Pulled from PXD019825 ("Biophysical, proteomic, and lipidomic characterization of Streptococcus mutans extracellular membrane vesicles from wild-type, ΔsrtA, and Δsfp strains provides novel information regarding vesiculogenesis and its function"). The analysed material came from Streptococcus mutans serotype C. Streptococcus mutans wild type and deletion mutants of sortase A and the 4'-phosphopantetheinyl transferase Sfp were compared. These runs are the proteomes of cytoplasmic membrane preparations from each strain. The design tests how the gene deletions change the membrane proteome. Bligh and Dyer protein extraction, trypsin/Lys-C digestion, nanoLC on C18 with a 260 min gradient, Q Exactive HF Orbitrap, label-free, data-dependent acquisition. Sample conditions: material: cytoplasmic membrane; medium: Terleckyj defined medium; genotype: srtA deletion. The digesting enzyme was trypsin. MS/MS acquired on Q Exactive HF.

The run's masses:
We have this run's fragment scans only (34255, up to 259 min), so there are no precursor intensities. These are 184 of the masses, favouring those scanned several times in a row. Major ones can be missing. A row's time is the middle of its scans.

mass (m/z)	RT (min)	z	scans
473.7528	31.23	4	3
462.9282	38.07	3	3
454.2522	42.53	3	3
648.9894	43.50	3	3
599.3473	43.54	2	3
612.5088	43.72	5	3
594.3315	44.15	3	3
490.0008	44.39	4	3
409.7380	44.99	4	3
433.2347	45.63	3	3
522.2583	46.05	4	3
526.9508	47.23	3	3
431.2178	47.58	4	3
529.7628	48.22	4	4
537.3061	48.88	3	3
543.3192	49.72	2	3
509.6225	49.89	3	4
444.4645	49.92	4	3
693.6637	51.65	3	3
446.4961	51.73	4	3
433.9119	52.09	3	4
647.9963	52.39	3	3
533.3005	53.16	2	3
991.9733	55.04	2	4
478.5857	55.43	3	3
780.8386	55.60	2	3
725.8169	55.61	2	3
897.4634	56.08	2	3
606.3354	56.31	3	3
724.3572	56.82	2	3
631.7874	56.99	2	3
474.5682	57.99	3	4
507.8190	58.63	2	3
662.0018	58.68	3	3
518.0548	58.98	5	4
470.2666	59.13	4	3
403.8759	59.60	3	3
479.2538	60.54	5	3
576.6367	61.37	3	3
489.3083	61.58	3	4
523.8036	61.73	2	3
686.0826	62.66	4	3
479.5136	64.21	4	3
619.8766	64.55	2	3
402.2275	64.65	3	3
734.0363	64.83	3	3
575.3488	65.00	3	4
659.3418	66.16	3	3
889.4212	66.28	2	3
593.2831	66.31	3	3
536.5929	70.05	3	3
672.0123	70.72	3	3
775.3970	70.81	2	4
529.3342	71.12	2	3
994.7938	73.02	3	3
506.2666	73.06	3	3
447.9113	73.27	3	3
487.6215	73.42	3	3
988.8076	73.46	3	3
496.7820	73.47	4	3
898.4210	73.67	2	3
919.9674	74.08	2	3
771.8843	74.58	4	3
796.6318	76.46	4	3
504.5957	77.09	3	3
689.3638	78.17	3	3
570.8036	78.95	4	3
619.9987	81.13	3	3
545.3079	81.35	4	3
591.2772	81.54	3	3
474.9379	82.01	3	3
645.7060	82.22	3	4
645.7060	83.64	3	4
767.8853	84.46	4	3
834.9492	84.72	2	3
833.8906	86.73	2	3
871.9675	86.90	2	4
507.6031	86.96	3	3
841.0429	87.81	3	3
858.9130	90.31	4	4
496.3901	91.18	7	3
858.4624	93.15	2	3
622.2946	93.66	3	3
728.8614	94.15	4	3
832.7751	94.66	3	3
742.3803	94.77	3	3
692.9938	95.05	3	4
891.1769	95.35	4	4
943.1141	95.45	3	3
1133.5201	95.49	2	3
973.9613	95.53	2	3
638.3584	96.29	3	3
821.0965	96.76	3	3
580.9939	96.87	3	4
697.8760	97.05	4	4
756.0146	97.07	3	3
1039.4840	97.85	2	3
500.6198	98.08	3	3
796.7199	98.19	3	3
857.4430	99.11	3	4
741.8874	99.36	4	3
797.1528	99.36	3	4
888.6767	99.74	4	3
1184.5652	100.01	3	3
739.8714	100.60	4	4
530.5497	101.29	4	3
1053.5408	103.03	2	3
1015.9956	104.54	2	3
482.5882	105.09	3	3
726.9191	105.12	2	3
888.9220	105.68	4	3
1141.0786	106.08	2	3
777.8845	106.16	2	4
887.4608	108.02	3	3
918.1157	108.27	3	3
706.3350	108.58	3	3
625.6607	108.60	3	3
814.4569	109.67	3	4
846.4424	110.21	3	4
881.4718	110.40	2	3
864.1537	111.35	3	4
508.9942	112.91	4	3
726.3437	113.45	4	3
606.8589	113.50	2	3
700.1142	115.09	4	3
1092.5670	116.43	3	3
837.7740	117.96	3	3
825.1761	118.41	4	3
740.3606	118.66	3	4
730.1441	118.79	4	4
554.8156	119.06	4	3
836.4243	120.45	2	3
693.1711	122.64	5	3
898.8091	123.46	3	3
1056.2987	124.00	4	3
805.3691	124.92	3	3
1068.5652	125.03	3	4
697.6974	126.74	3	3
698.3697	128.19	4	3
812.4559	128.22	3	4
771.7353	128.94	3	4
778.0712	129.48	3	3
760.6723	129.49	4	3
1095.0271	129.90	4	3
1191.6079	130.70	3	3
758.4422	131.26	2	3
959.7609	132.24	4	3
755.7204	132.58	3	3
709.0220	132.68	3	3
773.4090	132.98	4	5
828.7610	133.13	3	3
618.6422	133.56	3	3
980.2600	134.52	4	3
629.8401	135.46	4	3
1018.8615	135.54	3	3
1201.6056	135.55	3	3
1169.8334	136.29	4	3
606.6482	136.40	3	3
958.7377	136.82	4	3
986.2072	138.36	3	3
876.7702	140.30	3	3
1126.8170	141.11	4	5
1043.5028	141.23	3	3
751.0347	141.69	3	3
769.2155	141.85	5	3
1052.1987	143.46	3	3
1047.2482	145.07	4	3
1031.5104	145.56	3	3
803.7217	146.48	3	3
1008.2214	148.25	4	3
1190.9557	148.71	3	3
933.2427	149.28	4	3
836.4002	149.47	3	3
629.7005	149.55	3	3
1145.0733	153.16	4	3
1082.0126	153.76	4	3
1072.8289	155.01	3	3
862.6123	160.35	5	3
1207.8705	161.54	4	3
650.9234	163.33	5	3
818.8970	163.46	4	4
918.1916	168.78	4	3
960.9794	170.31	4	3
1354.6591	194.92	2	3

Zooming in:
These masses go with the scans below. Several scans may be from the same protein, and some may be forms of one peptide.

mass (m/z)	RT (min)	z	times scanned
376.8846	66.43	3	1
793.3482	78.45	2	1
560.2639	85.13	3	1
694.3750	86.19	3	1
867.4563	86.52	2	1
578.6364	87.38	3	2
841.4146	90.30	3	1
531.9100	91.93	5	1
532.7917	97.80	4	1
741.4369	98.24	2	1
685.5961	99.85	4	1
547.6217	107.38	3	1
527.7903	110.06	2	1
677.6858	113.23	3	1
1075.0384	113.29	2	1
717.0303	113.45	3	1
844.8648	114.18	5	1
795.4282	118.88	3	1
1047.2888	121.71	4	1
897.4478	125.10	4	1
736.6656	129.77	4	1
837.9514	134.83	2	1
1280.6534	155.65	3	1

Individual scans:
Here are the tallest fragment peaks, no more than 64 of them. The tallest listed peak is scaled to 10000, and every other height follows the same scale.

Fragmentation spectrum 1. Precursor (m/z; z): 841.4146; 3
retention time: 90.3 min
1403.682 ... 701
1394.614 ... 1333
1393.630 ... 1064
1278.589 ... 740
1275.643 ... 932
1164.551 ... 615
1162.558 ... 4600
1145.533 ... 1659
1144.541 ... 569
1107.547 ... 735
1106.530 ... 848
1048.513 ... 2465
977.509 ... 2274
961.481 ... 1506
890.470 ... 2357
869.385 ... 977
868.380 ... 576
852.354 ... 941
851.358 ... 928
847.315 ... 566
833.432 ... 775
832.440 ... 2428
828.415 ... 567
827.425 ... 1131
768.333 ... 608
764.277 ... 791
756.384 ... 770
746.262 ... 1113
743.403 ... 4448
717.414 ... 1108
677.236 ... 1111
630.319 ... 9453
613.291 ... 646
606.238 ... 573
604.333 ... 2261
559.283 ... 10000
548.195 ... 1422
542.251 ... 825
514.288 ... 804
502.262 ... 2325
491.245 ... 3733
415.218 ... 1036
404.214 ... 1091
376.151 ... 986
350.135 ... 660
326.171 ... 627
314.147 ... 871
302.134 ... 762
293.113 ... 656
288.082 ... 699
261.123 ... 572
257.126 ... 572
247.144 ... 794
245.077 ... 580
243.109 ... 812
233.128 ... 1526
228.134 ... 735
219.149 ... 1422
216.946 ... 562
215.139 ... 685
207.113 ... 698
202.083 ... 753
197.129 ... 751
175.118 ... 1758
Sequence: LTEAVNQAYEGAINSEDIISGAEK
Confidence in the match: very strong
Protein: Replicative DNA helicase (dnaB, A0AAX1K1S2)
Assigned peaks: 404.214 -> y4, 491.245 -> y5, 604.333 -> y6, 717.414 -> y7, 832.440 -> y8, 961.481 -> y9, 1048.513 -> y10, 1162.558 -> y11, 1275.643 -> y12, 215.139 -> b2, 415.218 -> b4, 514.288 -> b5, 756.384 -> b7, 827.425 -> b8, 1144.541 -> y11-H2O, 1145.533 -> y11-NH3, 197.129 -> b2-H2O, 326.171 -> b3-H2O, 302.134 -> TEA internal, 314.147 -> NQA internal, 350.135 -> YEG internal
Further peaks fit a co-eluting peptide: FVQDNYTPYDGDESFLAGPTER [z=3] - 175.118 -> y1, 247.144 -> b2, 502.262 -> y4, 559.283 -> y5, 630.319 -> y6, 743.403 -> y7, 868.380 -> b7, 890.470 -> y8, 977.509 -> y9, 1278.589 -> y12, 1393.630 -> y13

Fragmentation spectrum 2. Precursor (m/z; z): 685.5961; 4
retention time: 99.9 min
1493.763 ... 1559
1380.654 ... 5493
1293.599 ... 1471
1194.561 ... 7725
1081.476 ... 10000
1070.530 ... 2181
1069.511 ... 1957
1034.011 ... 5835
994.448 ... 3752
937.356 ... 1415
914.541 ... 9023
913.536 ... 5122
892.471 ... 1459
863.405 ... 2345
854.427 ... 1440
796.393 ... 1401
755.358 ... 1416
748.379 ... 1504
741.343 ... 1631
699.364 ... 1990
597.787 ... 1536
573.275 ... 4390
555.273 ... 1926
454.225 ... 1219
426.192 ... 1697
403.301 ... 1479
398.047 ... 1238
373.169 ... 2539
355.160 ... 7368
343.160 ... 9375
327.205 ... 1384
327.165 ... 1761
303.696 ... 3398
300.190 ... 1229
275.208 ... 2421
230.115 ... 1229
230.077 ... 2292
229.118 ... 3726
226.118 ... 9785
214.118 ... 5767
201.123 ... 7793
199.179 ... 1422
Sequence: SIGSVEVPQEAFLSVLSMDDDDKKK with an M+2 precursor
Confidence in the match: moderate
Alternatives: SIGSVEVPQ[Deamidated]EAFLSVLSMDDDDKKK with an M+1 precursor, very weak
Protein: Elongation factor 4 (lepA, Q8DTF3)
Assigned peaks for the first candidate: 275.208 -> y2, 403.301 -> y3, 748.379 -> y6, 863.405 -> y7, 994.448 -> y8, 1081.476 -> y9, 1194.561 -> y10, 597.787 -> y10 2+, 1380.654 -> y12, 1493.763 -> y13, 201.123 -> b2, 327.165 -> b4-H2O, 555.273 -> b6-H2O, 300.190 -> LSV internal, 355.160 -> PQE internal, 373.169 -> GSVE internal, 454.225 -> EVPQ internal

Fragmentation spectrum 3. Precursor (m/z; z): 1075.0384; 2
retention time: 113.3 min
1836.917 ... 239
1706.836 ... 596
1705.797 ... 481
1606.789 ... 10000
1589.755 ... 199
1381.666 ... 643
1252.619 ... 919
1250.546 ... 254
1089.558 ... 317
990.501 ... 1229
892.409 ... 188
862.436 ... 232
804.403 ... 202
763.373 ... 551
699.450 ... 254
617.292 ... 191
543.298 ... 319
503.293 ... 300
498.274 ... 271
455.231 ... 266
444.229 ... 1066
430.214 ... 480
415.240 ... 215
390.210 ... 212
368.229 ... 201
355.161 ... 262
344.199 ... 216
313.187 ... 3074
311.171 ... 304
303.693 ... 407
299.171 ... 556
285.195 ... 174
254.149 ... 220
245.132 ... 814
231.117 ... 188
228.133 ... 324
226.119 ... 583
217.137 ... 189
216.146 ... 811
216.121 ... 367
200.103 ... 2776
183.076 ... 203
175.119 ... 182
Sequence: AQIMVPQEYVGAVMELSQR
Confidence in the match: very strong
Protein: Elongation factor 4 (lepA, Q8DTF3)
Assigned peaks: 175.119 -> y1, 390.210 -> y3, 503.293 -> y4, 763.373 -> y6, 862.436 -> y7, 990.501 -> y9, 1089.558 -> y10, 1252.619 -> y11, 1381.666 -> y12, 1606.789 -> y14, 1836.917 -> y16, 200.103 -> b2, 313.187 -> b3, 444.229 -> b4, 543.298 -> b5, 1589.755 -> y14-NH3, 183.076 -> b2-NH3, 285.195 -> a3, 217.137 -> IM-CO internal, 226.119 -> PQ internal, 228.133 -> VGA internal, 231.117 -> MV internal, 245.132 -> IM internal, 344.199 -> IMV internal, 355.161 -> PQE internal, 617.292 -> PQEYV internal

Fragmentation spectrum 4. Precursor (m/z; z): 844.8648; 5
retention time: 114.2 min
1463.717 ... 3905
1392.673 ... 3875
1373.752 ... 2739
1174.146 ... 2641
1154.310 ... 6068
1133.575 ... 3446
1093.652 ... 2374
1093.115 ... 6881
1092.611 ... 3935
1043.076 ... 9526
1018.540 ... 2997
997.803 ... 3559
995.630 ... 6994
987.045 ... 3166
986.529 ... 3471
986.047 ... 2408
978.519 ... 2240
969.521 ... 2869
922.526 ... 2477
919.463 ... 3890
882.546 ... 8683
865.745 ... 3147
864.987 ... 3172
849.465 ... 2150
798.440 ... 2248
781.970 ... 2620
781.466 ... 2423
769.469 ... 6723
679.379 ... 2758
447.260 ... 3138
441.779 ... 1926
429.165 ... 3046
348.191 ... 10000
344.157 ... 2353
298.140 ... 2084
Sequence: SQQTTDVTGLATGFRDLDKITTGLHPDQLIILAARPAVGK with an M+2 precursor
Confidence in the match: weak
Protein: Replicative DNA helicase (dnaB, A0AAX1K1S2), if the peptide is right
Assigned peaks: 769.469 -> y8, 882.546 -> y9, 441.779 -> y9 2+, 995.630 -> y10, 781.466 -> y15 2+, 344.157 -> b3, 781.970 -> y15 2+ 13C

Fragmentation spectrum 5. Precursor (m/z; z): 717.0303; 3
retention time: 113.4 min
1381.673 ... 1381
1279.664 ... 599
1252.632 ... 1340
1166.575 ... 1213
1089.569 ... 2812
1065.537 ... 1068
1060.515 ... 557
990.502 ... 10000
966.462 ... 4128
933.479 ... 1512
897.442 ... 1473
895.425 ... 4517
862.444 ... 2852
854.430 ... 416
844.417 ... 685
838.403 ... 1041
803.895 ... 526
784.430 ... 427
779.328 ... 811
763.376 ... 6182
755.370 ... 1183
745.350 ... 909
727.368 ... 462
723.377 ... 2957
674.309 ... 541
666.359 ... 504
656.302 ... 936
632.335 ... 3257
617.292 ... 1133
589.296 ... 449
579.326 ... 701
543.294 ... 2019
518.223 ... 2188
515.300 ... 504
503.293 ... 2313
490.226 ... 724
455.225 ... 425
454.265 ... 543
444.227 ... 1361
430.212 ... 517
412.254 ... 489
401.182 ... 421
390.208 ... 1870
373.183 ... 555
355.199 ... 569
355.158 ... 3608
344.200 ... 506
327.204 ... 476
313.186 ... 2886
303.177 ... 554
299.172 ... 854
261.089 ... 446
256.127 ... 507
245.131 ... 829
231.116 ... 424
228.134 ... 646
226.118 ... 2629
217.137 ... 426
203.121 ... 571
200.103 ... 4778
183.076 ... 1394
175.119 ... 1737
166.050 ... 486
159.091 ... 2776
The same neutral mass as scan 3, at another charge and at about the same time. Recurring here: that scan's y3, y4, y6, y7, y9, y10, y11 and y12.
Sequence: AQIMVPQEYVGAVMELSQR
Confidence in the match: very strong
Protein: Elongation factor 4 (lepA, Q8DTF3)
Assigned peaks: 175.119 -> y1, 303.177 -> y2, 390.208 -> y3, 503.293 -> y4, 632.335 -> y5, 763.376 -> y6, 862.444 -> y7, 933.479 -> y8, 990.502 -> y9, 1089.569 -> y10, 1252.632 -> y11, 1381.673 -> y12, 755.370 -> y13 2+, 803.895 -> y14 2+, 200.103 -> b2, 313.186 -> b3, 444.227 -> b4, 543.294 -> b5, 897.442 -> b8, 1060.515 -> b9, 373.183 -> y3-NH3, 183.076 -> b2-NH3, 515.300 -> a5, 203.121 -> MV-CO internal, 217.137 -> IM-CO internal, 226.118 -> PQ internal, 228.134 -> VGA internal, 231.116 -> MV internal, 245.131 -> IM internal, 261.089 -> ME internal, 327.204 -> VGAV internal, 344.200 -> IMV internal, 355.158 -> PQE internal, 518.223 -> PQEY internal, 617.292 -> PQEYV internal, 674.309 -> PQEYVG internal

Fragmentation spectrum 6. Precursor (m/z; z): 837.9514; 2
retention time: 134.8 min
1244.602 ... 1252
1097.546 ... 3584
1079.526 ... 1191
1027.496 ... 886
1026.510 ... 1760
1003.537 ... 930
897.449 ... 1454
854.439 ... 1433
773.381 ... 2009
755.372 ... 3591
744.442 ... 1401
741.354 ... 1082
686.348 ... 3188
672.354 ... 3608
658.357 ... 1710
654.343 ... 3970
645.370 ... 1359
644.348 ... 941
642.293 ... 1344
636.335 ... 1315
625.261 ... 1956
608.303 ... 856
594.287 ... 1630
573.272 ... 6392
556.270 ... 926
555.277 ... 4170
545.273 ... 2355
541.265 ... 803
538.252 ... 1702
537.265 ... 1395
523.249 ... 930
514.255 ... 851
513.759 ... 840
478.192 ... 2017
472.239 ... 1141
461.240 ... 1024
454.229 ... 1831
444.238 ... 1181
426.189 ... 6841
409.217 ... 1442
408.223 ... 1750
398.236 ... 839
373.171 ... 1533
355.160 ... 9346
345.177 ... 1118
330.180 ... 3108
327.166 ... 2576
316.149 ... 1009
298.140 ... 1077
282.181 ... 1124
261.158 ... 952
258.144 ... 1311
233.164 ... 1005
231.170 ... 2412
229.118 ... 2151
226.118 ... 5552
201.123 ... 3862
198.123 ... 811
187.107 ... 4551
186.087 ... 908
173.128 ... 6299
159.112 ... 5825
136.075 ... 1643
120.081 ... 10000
Sequence: SIGSVEVPQEAFLSVL
Confidence in the match: very strong
Protein: Elongation factor 4 (lepA, Q8DTF3)
Assigned peaks: 231.170 -> y2, 1003.537 -> y9, 201.123 -> b2, 258.144 -> b3, 345.177 -> b4, 444.238 -> b5, 672.354 -> b7, 1026.510 -> b10, 1097.546 -> b11, 1244.602 -> b12, 327.166 -> b4-H2O, 555.277 -> b6-H2O, 654.343 -> b7-H2O, 1079.526 -> b11-H2O, 173.128 -> a2, 298.140 -> SVE-H2O internal, 316.149 -> SVE internal, 355.160 -> PQE internal, 373.171 -> GSVE internal, 454.229 -> EVPQ internal, 461.240 -> EAFL internal, 686.348 -> PQEAFL internal, 120.081 -> imm(F)

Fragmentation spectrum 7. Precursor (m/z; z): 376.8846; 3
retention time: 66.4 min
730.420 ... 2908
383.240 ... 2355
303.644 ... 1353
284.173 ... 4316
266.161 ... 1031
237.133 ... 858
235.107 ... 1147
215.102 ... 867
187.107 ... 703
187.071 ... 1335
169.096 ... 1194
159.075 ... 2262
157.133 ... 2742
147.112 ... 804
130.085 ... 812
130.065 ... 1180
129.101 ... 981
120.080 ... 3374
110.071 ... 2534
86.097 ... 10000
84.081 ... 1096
Sequence: VDALSFIVHK
Confidence in the match: very strong
Protein: Elongation factor 4 (lepA, Q8DTF3)
Assigned peaks: 147.112 -> y1, 284.173 -> y2, 383.240 -> y3, 730.420 -> y6, 215.102 -> b2, 129.101 -> y1-H2O, 130.085 -> y1-NH3, 266.161 -> y2-H2O, 187.107 -> a2, 159.075 -> DA-CO internal, 187.071 -> DA internal, 235.107 -> SF internal, 237.133 -> VH internal, 84.081 -> imm(K-NH3), 86.097 -> imm(L/I), 110.071 -> imm(H), 120.080 -> imm(F)

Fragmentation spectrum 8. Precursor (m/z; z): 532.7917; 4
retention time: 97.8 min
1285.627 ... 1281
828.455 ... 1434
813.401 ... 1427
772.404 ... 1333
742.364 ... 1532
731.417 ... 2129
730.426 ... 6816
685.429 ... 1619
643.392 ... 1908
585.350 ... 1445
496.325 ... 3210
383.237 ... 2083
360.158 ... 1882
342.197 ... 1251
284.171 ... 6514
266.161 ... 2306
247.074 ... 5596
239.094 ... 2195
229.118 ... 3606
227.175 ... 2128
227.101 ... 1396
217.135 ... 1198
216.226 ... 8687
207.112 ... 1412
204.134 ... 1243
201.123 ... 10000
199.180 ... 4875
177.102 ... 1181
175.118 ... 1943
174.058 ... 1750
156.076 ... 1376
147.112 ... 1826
Relative to scan 7, the neutral mass is about 999.51 Da heavier. Recurring here: that scan's y1, y2, y3 and y6.
Sequence: MDILLNGDKVDALSFIVHK
Confidence in the match: very strong
Protein: Elongation factor 4 (lepA, Q8DTF3)
Assigned peaks: 147.112 -> y1, 284.171 -> y2, 383.237 -> y3, 496.325 -> y4, 643.392 -> y5, 730.426 -> y6, 828.455 -> y15 2+, 247.074 -> b2, 360.158 -> b3, 266.161 -> y2-H2O

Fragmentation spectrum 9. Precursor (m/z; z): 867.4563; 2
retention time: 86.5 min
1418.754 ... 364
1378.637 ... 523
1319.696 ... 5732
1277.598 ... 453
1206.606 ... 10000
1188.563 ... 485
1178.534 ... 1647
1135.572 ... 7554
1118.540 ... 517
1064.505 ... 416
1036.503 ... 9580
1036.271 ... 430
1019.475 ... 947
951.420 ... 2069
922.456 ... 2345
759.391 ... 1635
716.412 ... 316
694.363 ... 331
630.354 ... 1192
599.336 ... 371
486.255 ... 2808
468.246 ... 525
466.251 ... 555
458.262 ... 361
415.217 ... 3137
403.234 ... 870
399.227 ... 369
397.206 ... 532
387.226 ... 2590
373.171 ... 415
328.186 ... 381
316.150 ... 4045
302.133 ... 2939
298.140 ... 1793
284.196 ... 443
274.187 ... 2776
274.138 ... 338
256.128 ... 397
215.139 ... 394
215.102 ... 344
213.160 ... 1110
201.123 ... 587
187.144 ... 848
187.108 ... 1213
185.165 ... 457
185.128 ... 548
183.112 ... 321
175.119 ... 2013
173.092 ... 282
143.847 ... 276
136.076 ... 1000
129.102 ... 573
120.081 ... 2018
Sequence: ISDVLAVNYENLEVR
Confidence in the match: very strong
Protein: Replicative DNA helicase (dnaB, A0AAX1K1S2)
Assigned peaks: 175.119 -> y1, 274.187 -> y2, 403.234 -> y3, 630.354 -> y5, 759.391 -> y6, 922.456 -> y7, 1036.503 -> y8, 1135.572 -> y9, 1206.606 -> y10, 1319.696 -> y11, 1418.754 -> y12, 201.123 -> b2, 316.150 -> b3, 415.217 -> b4, 599.336 -> b6, 1019.475 -> y8-NH3, 1118.540 -> y9-NH3, 183.112 -> b2-H2O, 298.140 -> b3-H2O, 397.206 -> b4-H2O, 387.226 -> a4, 185.128 -> LA internal, 185.165 -> VL-CO internal, 187.108 -> DV-CO internal, 213.160 -> VL internal, 215.102 -> DV internal, 284.196 -> VLA internal, 302.133 -> SDV internal, 328.186 -> DVL internal, 136.076 -> imm(Y)

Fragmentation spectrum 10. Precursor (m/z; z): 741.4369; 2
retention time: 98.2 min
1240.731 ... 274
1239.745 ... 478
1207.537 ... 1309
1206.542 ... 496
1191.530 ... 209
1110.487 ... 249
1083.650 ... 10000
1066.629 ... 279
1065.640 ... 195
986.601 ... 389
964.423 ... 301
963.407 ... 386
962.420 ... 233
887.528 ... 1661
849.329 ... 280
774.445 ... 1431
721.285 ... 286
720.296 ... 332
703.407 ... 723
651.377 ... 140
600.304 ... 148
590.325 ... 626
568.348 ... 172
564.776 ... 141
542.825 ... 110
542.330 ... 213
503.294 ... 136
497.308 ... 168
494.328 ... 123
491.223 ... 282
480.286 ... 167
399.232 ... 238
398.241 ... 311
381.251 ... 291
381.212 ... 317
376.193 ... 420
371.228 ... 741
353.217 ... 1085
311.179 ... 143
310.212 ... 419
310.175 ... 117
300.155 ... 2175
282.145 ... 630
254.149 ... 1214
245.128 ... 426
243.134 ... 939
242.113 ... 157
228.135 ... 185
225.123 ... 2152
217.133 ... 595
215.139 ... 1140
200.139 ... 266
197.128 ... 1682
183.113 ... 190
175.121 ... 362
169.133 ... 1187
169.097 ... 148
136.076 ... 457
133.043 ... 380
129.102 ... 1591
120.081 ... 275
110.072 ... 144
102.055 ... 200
Sequence: ELGVPVIALSQLSR
Confidence in the match: very strong
Protein: Replicative DNA helicase (dnaB, A0AAX1K1S2)
Assigned peaks: 175.121 -> y1, 503.294 -> y4, 590.325 -> y5, 703.407 -> y6, 774.445 -> y7, 887.528 -> y8, 986.601 -> y9, 1083.650 -> y10, 542.330 -> y10 2+, 1239.745 -> y12, 243.134 -> b2, 300.155 -> b3, 1065.640 -> y10-H2O, 1066.629 -> y10-NH3, 225.123 -> b2-H2O, 282.145 -> b3-H2O, 381.212 -> b4-H2O, 102.055 -> a1, 215.139 -> a2, 169.133 -> VP-CO internal, 197.128 -> VP internal, 254.149 -> GVP internal, 310.212 -> PVI internal, 353.217 -> GVPV internal, 381.251 -> PVIA internal
Further peaks fit a co-eluting peptide: QVVAVATAC[Carbamidomethyl]IPFLENDDSNR [z=3] - 228.135 -> b2, 376.193 -> y3, 398.241 -> b4, 491.223 -> y4, 497.308 -> b5, 568.348 -> b6, 849.329 -> y7, 962.420 -> y8, 1206.542 -> y10

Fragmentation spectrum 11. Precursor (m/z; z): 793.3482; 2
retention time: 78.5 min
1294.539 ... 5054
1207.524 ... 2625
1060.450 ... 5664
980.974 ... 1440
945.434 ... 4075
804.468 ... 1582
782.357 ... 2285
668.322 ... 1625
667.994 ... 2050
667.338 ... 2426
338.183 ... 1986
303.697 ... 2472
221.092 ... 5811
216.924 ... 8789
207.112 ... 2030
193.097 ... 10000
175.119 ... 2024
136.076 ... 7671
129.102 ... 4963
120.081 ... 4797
Sequence: GYASFDYDISEYR
Confidence in the match: strong
Protein: Elongation factor 4 (lepA, Q8DTF3)
Assigned peaks: 175.119 -> y1, 338.183 -> y2, 667.338 -> y5, 782.357 -> y6, 945.434 -> y7, 1060.450 -> y8, 1207.524 -> y9, 1294.539 -> y10, 221.092 -> b2, 193.097 -> a2, 120.081 -> imm(F), 136.076 -> imm(Y)

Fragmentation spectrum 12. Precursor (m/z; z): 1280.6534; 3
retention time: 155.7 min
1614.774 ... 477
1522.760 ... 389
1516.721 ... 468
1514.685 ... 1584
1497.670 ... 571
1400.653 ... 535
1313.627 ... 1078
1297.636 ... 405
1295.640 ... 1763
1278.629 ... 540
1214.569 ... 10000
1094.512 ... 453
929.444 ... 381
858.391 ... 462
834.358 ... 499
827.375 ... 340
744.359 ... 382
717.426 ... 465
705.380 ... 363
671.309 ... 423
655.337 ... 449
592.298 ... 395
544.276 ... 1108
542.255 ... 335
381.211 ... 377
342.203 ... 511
Sequence: AILDNQGDLQNIGGISYLVELVNSVPTSANAEYYAK
Confidence in the match: strong
Protein: Replicative DNA helicase (dnaB, A0AAX1K1S2)
Assigned peaks: 381.211 -> y3, 544.276 -> y4, 744.359 -> y6, 858.391 -> y7, 929.444 -> y8, 1214.569 -> y11, 1313.627 -> y12, 1400.653 -> y13, 1514.685 -> y14, 655.337 -> b6, 827.375 -> b8, 1295.640 -> b12, 1522.760 -> b15, 1497.670 -> y14-NH3, 1278.629 -> b12-NH3, 542.255 -> PTSANA internal

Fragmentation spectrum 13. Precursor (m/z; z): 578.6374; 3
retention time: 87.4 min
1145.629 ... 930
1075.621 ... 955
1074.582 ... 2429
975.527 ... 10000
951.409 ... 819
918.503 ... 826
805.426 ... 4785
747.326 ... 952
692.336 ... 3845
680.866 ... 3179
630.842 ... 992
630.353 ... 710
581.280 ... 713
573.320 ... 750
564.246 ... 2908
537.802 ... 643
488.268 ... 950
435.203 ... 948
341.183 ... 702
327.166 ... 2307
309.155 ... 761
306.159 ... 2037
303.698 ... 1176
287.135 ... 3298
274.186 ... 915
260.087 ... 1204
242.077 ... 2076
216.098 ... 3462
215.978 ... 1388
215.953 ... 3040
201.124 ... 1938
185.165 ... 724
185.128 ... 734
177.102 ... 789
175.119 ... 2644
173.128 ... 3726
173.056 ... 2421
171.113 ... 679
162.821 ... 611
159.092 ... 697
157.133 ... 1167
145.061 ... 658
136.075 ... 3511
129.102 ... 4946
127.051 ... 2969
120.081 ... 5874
Sequence: GDSLTNAVGLLKEEMR with an M+1 precursor
Confidence in the match: strong
Protein: Methylenetetrahydrofolate--tRNA-(uracil-5-)-methyltransferase TrmFO (trmFO, P05428)
Assigned peaks: 175.119 -> y1, 306.159 -> y2, 435.203 -> y3, 564.246 -> y4, 692.336 -> y5, 805.426 -> y6, 918.503 -> y7, 975.527 -> y8, 488.268 -> y8 2+, 1074.582 -> y9, 537.802 -> y9 2+, 1145.629 -> y10, 573.320 -> y10 2+, 680.866 -> y12 2+, 173.056 -> b2, 260.087 -> b3, 242.077 -> b3-H2O, 145.061 -> a2, 171.113 -> AV internal, 173.128 -> SL-CO internal, 201.124 -> SL internal, 216.098 -> TN internal, 287.135 -> TNA internal

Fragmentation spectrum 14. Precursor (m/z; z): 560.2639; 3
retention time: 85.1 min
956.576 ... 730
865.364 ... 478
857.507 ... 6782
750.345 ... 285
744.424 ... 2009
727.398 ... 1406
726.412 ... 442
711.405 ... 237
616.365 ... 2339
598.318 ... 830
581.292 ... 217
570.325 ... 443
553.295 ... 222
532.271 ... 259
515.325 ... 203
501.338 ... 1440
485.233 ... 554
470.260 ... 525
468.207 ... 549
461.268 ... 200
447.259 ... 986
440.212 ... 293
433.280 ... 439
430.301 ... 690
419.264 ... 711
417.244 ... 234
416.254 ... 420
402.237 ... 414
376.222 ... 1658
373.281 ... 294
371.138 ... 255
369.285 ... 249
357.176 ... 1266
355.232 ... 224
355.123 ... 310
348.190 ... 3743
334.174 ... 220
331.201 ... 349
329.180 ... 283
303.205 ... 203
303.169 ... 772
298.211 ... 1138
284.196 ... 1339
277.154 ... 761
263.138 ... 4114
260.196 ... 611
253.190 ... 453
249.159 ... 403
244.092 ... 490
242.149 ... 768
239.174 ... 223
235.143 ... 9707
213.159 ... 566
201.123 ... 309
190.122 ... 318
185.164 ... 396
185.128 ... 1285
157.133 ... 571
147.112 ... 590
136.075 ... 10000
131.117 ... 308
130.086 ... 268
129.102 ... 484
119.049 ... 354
Sequence: EMQAQLLDSMDLER
Confidence in the match: strong
Protein: Elongation factor 4 (lepA, Q8DTF3)
Assigned peaks: 417.244 -> y3, 532.271 -> y4, 750.345 -> y6, 865.364 -> y7, 371.138 -> b3-H2O

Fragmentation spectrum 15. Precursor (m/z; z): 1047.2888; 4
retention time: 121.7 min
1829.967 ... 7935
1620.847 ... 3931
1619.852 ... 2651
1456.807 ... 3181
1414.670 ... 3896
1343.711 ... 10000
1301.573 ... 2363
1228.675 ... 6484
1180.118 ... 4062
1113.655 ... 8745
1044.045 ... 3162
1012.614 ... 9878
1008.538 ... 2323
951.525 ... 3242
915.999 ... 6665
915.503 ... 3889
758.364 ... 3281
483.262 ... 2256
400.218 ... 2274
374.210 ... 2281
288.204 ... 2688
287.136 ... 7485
Sequence: TGQLTEQDWQNITLAQGTLADAPIYIDDTPGIKVTEIR with an M+1 precursor
Confidence in the match: strong
Protein: Replicative DNA helicase (dnaB, A0AAX1K1S2)
Assigned peaks: 288.204 -> y2, 1012.614 -> y9, 1113.655 -> y10, 1228.675 -> y11, 1343.711 -> y12, 1456.807 -> y13, 1619.852 -> y14, 1829.967 -> y16, 915.503 -> y16 2+, 1008.538 -> y18 2+, 1044.045 -> y19 2+, 287.136 -> b3, 400.218 -> b4, 758.364 -> b7, 1301.573 -> b11, 1414.670 -> b12, 483.262 -> b5-H2O, 915.999 -> y16 2+ 13C, 1620.847 -> y14 13C

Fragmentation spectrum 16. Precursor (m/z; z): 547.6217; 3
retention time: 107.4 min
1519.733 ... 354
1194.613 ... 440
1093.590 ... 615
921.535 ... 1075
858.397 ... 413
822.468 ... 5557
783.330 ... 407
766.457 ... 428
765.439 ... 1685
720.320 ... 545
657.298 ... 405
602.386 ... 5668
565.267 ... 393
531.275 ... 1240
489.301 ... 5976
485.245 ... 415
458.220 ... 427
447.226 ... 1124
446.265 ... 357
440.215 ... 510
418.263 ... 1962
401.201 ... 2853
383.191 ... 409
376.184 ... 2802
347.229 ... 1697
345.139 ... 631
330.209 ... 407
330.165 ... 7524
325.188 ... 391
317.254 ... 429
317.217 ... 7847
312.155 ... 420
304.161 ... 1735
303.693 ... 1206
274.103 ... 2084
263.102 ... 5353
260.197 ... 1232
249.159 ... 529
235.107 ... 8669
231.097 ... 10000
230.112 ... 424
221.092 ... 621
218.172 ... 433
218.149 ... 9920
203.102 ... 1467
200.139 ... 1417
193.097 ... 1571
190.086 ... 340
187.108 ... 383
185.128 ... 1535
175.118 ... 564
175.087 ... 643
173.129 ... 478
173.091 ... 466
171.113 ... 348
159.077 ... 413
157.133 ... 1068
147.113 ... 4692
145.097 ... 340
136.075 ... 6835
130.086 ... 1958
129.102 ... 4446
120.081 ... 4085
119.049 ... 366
Sequence: DFLATGDVGYLAASIK
Confidence in the match: very strong
Protein: Elongation factor 4 (lepA, Q8DTF3)
Assigned peaks: 147.113 -> y1, 260.197 -> y2, 347.229 -> y3, 418.263 -> y4, 489.301 -> y5, 602.386 -> y6, 765.439 -> y7, 822.468 -> y8, 921.535 -> y9, 1093.590 -> y11, 263.102 -> b2, 376.184 -> b3, 447.226 -> b4, 720.320 -> b7, 129.102 -> y1-H2O, 130.086 -> y1-NH3, 858.397 -> b9-H2O, 235.107 -> a2, 145.097 -> AT-CO internal, 157.133 -> LA-CO internal, 159.077 -> TG internal, 173.091 -> AT internal, 185.128 -> LA internal, 193.097 -> GY-CO internal, 221.092 -> GY internal, 230.112 -> ATG internal, 274.103 -> TGD internal, 345.139 -> ATGD internal, 120.081 -> imm(F), 136.075 -> imm(Y)

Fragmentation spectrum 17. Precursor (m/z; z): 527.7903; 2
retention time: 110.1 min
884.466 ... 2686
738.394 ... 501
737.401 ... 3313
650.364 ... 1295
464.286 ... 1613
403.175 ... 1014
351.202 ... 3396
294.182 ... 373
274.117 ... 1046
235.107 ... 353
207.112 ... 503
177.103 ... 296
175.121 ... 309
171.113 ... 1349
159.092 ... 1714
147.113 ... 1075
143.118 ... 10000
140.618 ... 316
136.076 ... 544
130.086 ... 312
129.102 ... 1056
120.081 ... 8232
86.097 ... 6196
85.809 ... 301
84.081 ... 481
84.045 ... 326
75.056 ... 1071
Sequence: GIFSWIGFK
Confidence in the match: very strong
Protein: Stress response protein possible glycosyltransferase involved in cell wall biogenesis (csbB, Q8DRY8)
Assigned peaks: 147.113 -> y1, 294.182 -> y2, 351.202 -> y3, 464.286 -> y4, 650.364 -> y5, 737.401 -> y6, 884.466 -> y7, 171.113 -> b2, 129.102 -> y1-H2O, 130.086 -> y1-NH3, 143.118 -> a2, 207.112 -> FS-CO internal, 235.107 -> FS internal, 274.117 -> SW internal, 84.081 -> imm(K-NH3), 86.097 -> imm(L/I), 120.081 -> imm(F), 159.092 -> imm(W)

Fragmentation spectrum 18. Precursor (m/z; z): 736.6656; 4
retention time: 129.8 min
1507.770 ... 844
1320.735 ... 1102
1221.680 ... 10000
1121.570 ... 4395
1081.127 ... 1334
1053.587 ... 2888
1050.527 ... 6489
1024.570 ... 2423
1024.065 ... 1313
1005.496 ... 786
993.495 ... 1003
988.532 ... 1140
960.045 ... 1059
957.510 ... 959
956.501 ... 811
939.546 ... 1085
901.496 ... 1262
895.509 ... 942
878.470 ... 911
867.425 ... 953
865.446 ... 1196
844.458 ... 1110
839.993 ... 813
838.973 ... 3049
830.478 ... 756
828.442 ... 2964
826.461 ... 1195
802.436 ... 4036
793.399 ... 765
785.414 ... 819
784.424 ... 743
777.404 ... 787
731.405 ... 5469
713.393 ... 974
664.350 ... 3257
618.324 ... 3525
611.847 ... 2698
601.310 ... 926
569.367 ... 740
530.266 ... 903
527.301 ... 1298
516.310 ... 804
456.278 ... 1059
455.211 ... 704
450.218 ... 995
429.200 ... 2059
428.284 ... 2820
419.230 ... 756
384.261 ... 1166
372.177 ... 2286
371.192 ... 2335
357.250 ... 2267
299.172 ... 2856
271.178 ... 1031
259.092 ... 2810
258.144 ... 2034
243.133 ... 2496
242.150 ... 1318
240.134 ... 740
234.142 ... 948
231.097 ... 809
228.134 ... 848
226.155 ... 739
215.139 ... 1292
Sequence: AGIGIEEILEQIVEKVPAPKGDVEAPLK with an M+1 precursor
Confidence in the match: weak
Alternatives: AGIGIEEILEQ[Deamidated]IVEKVPAPKGDVEAPLK, very weak
Protein: Elongation factor 4 (lepA, Q8DTF3)
Assigned peaks for the first candidate: 357.250 -> y3, 428.284 -> y4, 828.442 -> y8, 1053.587 -> y10, 527.301 -> y10 2+, 1221.680 -> y12, 1320.735 -> y13, 838.973 -> y16 2+, 895.509 -> y17 2+, 1024.065 -> y19 2+, 844.458 -> y23 3+, 242.150 -> b3, 299.172 -> b4, 830.478 -> y16-NH3 2+, 901.496 -> b17-NH3 2+, 228.134 -> GIG internal, 371.192 -> LEQ internal, 456.278 -> VEKV internal, 1024.570 -> y19 2+ 13C

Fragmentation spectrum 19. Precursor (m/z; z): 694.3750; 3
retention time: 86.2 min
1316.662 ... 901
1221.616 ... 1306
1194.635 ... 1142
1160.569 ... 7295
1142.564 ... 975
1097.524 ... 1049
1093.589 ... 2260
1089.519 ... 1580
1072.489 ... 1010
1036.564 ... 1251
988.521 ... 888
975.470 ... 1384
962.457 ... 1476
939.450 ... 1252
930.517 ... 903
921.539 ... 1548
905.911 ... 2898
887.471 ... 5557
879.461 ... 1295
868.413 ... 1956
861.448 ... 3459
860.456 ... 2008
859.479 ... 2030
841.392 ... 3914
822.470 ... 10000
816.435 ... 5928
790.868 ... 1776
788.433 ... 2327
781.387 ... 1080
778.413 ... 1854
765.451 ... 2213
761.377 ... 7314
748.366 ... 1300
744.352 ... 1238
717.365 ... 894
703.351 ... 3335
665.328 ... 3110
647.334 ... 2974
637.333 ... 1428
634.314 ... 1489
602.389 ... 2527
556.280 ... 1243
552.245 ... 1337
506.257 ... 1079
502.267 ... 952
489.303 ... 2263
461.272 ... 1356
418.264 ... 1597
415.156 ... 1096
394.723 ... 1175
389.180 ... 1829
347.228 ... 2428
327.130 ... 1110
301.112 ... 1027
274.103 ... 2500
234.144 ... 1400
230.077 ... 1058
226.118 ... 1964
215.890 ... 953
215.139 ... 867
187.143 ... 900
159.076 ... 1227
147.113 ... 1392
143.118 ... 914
Relative to scan 16, this peptide measures about 440.26 Da heavier. Shared peaks include scan 16's y3, y4, y5, y6, y7, y8, y9 and y11. Moved by the same mass: that scan's b2 to 703.351 (b6 here), b3 to 816.435 (b7 here), b4 to 887.471 (b8 here), b7 to 1160.569 (b11 here).
Sequence: AVNRDFLATGDVGYLAASIK
Confidence in the match: very strong
Protein: Elongation factor 4 (lepA, Q8DTF3)
Assigned peaks: 147.113 -> y1, 347.228 -> y3, 418.264 -> y4, 489.303 -> y5, 602.389 -> y6, 765.451 -> y7, 822.470 -> y8, 921.539 -> y9, 461.272 -> y9 2+, 1036.564 -> y10, 1093.589 -> y11, 1194.635 -> y12, 556.280 -> b5, 703.351 -> b6, 816.435 -> b7, 887.471 -> b8, 988.521 -> b9, 1160.569 -> b11, 1316.662 -> b13, 1142.564 -> b11-H2O, 143.118 -> a2, 859.479 -> a8, 159.076 -> TG internal, 274.103 -> TGD internal
Further peaks fit a co-eluting peptide: LPQYYLTLNDVNGENISK [z=3] - 234.144 -> y2, 502.267 -> b4, 647.334 -> y6, 665.328 -> b5, 761.377 -> y7, 778.413 -> b6, 879.461 -> b7, 975.470 -> y9, 1089.519 -> y10, 1221.616 -> b10

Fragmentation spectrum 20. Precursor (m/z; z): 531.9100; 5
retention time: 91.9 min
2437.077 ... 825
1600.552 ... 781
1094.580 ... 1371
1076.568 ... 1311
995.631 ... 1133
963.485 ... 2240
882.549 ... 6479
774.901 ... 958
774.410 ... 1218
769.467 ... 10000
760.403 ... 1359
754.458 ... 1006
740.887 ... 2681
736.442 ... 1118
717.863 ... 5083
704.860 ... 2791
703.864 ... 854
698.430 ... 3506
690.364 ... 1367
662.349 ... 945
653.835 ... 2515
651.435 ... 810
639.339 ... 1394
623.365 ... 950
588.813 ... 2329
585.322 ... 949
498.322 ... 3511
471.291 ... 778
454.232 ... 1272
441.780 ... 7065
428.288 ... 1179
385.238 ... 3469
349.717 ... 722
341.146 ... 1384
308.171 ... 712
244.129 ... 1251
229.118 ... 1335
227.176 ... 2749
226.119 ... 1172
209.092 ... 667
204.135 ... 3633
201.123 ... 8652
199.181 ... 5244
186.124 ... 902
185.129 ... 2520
Sequence: DLDKITTGLHPDQLIILAARPAVGK
Confidence in the match: very strong
Protein: Replicative DNA helicase (dnaB, A0AAX1K1S2)
Assigned peaks: 204.135 -> y2, 471.291 -> y5, 698.430 -> y7, 349.717 -> y7 2+, 769.467 -> y8, 385.238 -> y8 2+, 882.549 -> y9, 441.780 -> y9 2+, 995.631 -> y10, 498.322 -> y10 2+, 229.118 -> b2, 585.322 -> b5, 1094.580 -> b10, 653.835 -> b12 2+, 717.863 -> b13 2+, 774.410 -> b14 2+, 186.124 -> y2-H2O, 454.232 -> b4-H2O, 1076.568 -> b10-H2O, 201.123 -> a2, 185.129 -> LA internal, 199.181 -> LI-CO internal, 227.176 -> LI internal, 244.129 -> DK internal, 308.171 -> GLH internal, 341.146 -> PDQ internal

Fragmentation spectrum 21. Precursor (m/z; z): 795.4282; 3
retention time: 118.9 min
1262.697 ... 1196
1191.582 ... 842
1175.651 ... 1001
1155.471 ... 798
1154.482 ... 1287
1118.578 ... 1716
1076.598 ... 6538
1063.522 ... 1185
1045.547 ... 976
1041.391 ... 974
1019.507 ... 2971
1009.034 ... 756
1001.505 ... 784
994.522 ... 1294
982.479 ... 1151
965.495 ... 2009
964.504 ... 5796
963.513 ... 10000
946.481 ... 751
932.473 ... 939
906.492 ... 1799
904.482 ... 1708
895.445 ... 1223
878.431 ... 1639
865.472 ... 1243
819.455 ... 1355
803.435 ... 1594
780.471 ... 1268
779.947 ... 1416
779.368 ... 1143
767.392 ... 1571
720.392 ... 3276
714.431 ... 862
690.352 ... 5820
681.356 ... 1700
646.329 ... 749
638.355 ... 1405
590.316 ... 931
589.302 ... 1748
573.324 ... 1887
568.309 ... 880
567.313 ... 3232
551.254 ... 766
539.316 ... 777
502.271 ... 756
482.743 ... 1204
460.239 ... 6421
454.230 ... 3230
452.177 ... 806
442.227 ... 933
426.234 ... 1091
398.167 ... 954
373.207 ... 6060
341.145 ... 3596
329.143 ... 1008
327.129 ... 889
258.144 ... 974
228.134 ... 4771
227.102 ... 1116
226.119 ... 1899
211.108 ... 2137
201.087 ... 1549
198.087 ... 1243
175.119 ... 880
Sequence: VQPQDLIAEQSVLGSVFISPEK
Confidence in the match: very strong
Protein: Replicative DNA helicase (dnaB, A0AAX1K1S2)
Assigned peaks: 373.207 -> y3, 460.239 -> y4, 573.324 -> y5, 720.392 -> y6, 819.455 -> y7, 906.492 -> y8, 963.513 -> y9, 1076.598 -> y10, 1262.697 -> y12, 228.134 -> b2, 681.356 -> b6, 865.472 -> b8, 994.522 -> b9, 258.144 -> y2-H2O, 442.227 -> y4-H2O, 946.481 -> y9-NH3, 211.108 -> b2-NH3, 201.087 -> AE internal, 226.119 -> QP internal, 227.102 -> PE internal, 329.143 -> AEQ internal, 341.145 -> PQD internal, 454.230 -> PQDL internal, 567.313 -> PQDLI internal

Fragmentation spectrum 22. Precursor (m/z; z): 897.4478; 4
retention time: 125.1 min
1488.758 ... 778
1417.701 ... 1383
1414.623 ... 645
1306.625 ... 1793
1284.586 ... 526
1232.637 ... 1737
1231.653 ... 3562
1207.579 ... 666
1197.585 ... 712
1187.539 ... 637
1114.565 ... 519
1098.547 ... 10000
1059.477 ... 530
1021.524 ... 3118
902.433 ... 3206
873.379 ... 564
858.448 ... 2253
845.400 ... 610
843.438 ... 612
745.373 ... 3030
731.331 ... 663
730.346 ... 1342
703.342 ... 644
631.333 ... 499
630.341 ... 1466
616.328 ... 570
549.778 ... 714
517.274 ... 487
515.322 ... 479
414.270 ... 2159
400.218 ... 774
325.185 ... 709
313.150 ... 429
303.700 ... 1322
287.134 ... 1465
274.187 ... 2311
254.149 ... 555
Sequence: TGQLTEQDWQNITLAQGTLADAPIYIDDTPGIK
Confidence in the match: strong
Protein: Replicative DNA helicase (dnaB, A0AAX1K1S2)
Assigned peaks: 414.270 -> y4, 515.322 -> y5, 630.341 -> y6, 745.373 -> y7, 858.448 -> y8, 1021.524 -> y9, 1231.653 -> y11, 616.328 -> y11 2+, 1417.701 -> y13, 1488.758 -> y14, 287.134 -> b3, 400.218 -> b4, 873.379 -> b8, 1059.477 -> b9, 1187.539 -> b10, 843.438 -> y16-NH3 2+, 845.400 -> a8

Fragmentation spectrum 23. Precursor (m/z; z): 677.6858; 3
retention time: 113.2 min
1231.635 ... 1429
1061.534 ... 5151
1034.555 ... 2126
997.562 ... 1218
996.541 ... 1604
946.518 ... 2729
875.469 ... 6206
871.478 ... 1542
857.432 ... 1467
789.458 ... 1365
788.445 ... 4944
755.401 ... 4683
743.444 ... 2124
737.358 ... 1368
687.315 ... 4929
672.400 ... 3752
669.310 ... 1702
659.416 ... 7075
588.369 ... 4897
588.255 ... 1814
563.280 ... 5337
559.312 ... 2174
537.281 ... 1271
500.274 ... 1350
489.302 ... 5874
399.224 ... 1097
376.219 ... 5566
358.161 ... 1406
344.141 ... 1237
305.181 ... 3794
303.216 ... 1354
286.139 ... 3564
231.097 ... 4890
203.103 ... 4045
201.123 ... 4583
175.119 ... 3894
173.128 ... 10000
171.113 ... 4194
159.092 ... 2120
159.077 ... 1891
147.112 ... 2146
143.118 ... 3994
Sequence: TEIEDVIGLDASEAVLASAK
Confidence in the match: very strong
Protein: Elongation factor 4 (lepA, Q8DTF3)
Assigned peaks: 147.112 -> y1, 305.181 -> y3, 376.219 -> y4, 489.302 -> y5, 588.369 -> y6, 659.416 -> y7, 788.445 -> y8, 875.469 -> y9, 946.518 -> y10, 1061.534 -> y11, 1231.635 -> y13, 231.097 -> b2, 588.255 -> b5, 687.315 -> b6, 857.432 -> b8, 201.123 -> y2-NH3, 669.310 -> b6-H2O, 203.103 -> a2, 143.118 -> IG-CO internal, 159.077 -> AS internal, 171.113 -> IG internal, 286.139 -> GLD internal, 358.161 -> IED internal, 399.224 -> IGLD internal

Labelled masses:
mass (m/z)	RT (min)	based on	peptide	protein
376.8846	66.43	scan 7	VDALSFIVHK	lepA
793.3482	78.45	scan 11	GYASFDYDISEYR	lepA
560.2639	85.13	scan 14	EMQAQLLDSMDLER	lepA
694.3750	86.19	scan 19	AVNRDFLATGDVGYLAASIK	lepA
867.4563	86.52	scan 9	ISDVLAVNYENLEVR	dnaB
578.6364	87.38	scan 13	GDSLTNAVGLLKEEMR with an M+1 precursor	trmFO
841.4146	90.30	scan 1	LTEAVNQAYEGAINSEDIISGAEK	dnaB
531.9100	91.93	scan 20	DLDKITTGLHPDQLIILAARPAVGK	dnaB
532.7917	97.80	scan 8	MDILLNGDKVDALSFIVHK	lepA
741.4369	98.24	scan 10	ELGVPVIALSQLSR	dnaB
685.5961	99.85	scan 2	SIGSVEVPQEAFLSVLSMDDDDKKK with an M+2 precursor (uncertain)	lepA
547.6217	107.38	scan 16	DFLATGDVGYLAASIK	lepA
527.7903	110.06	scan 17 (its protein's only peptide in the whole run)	GIFSWIGFK	csbB (rests on one peptide)
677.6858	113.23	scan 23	TEIEDVIGLDASEAVLASAK	lepA
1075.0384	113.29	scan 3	AQIMVPQEYVGAVMELSQR	lepA
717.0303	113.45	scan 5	AQIMVPQEYVGAVMELSQR	lepA
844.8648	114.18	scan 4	SQQTTDVTGLATGFRDLDKITTGLHPDQLIILAARPAVGK with an M+2 precursor (uncertain)	dnaB, if the peptide is right
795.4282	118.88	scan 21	VQPQDLIAEQSVLGSVFISPEK	dnaB
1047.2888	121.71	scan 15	TGQLTEQDWQNITLAQGTLADAPIYIDDTPGIKVTEIR with an M+1 precursor	dnaB
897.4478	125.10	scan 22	TGQLTEQDWQNITLAQGTLADAPIYIDDTPGIK	dnaB
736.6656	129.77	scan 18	AGIGIEEILEQIVEKVPAPKGDVEAPLK with an M+1 precursor (uncertain)	lepA
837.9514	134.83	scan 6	SIGSVEVPQEAFLSVL	lepA
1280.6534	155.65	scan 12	AILDNQGDLQNIGGISYLVELVNSVPTSANAEYYAK	dnaB

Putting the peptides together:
- Scans 1, 9, 10, 12, 15, 20, 21 and 22: 8 peptides of Replicative DNA helicase (dnaB, A0AAX1K1S2). These scans cover residues 9-30, 72-107, 122-145, 162-176, 192-216, 265-302 and 352-365 of its 454 residues. Scan 4 may belong here too.
- Scans 2, 3, 5, 6, 7, 8, 11, 14, 16, 18, 19 and 23: 11 peptides of Elongation factor 4 (lepA, Q8DTF3). These scans cover residues 44-57, 154-201, 253-272, 415-433, 474-486, 493-511 and 587-611 of its 611 residues.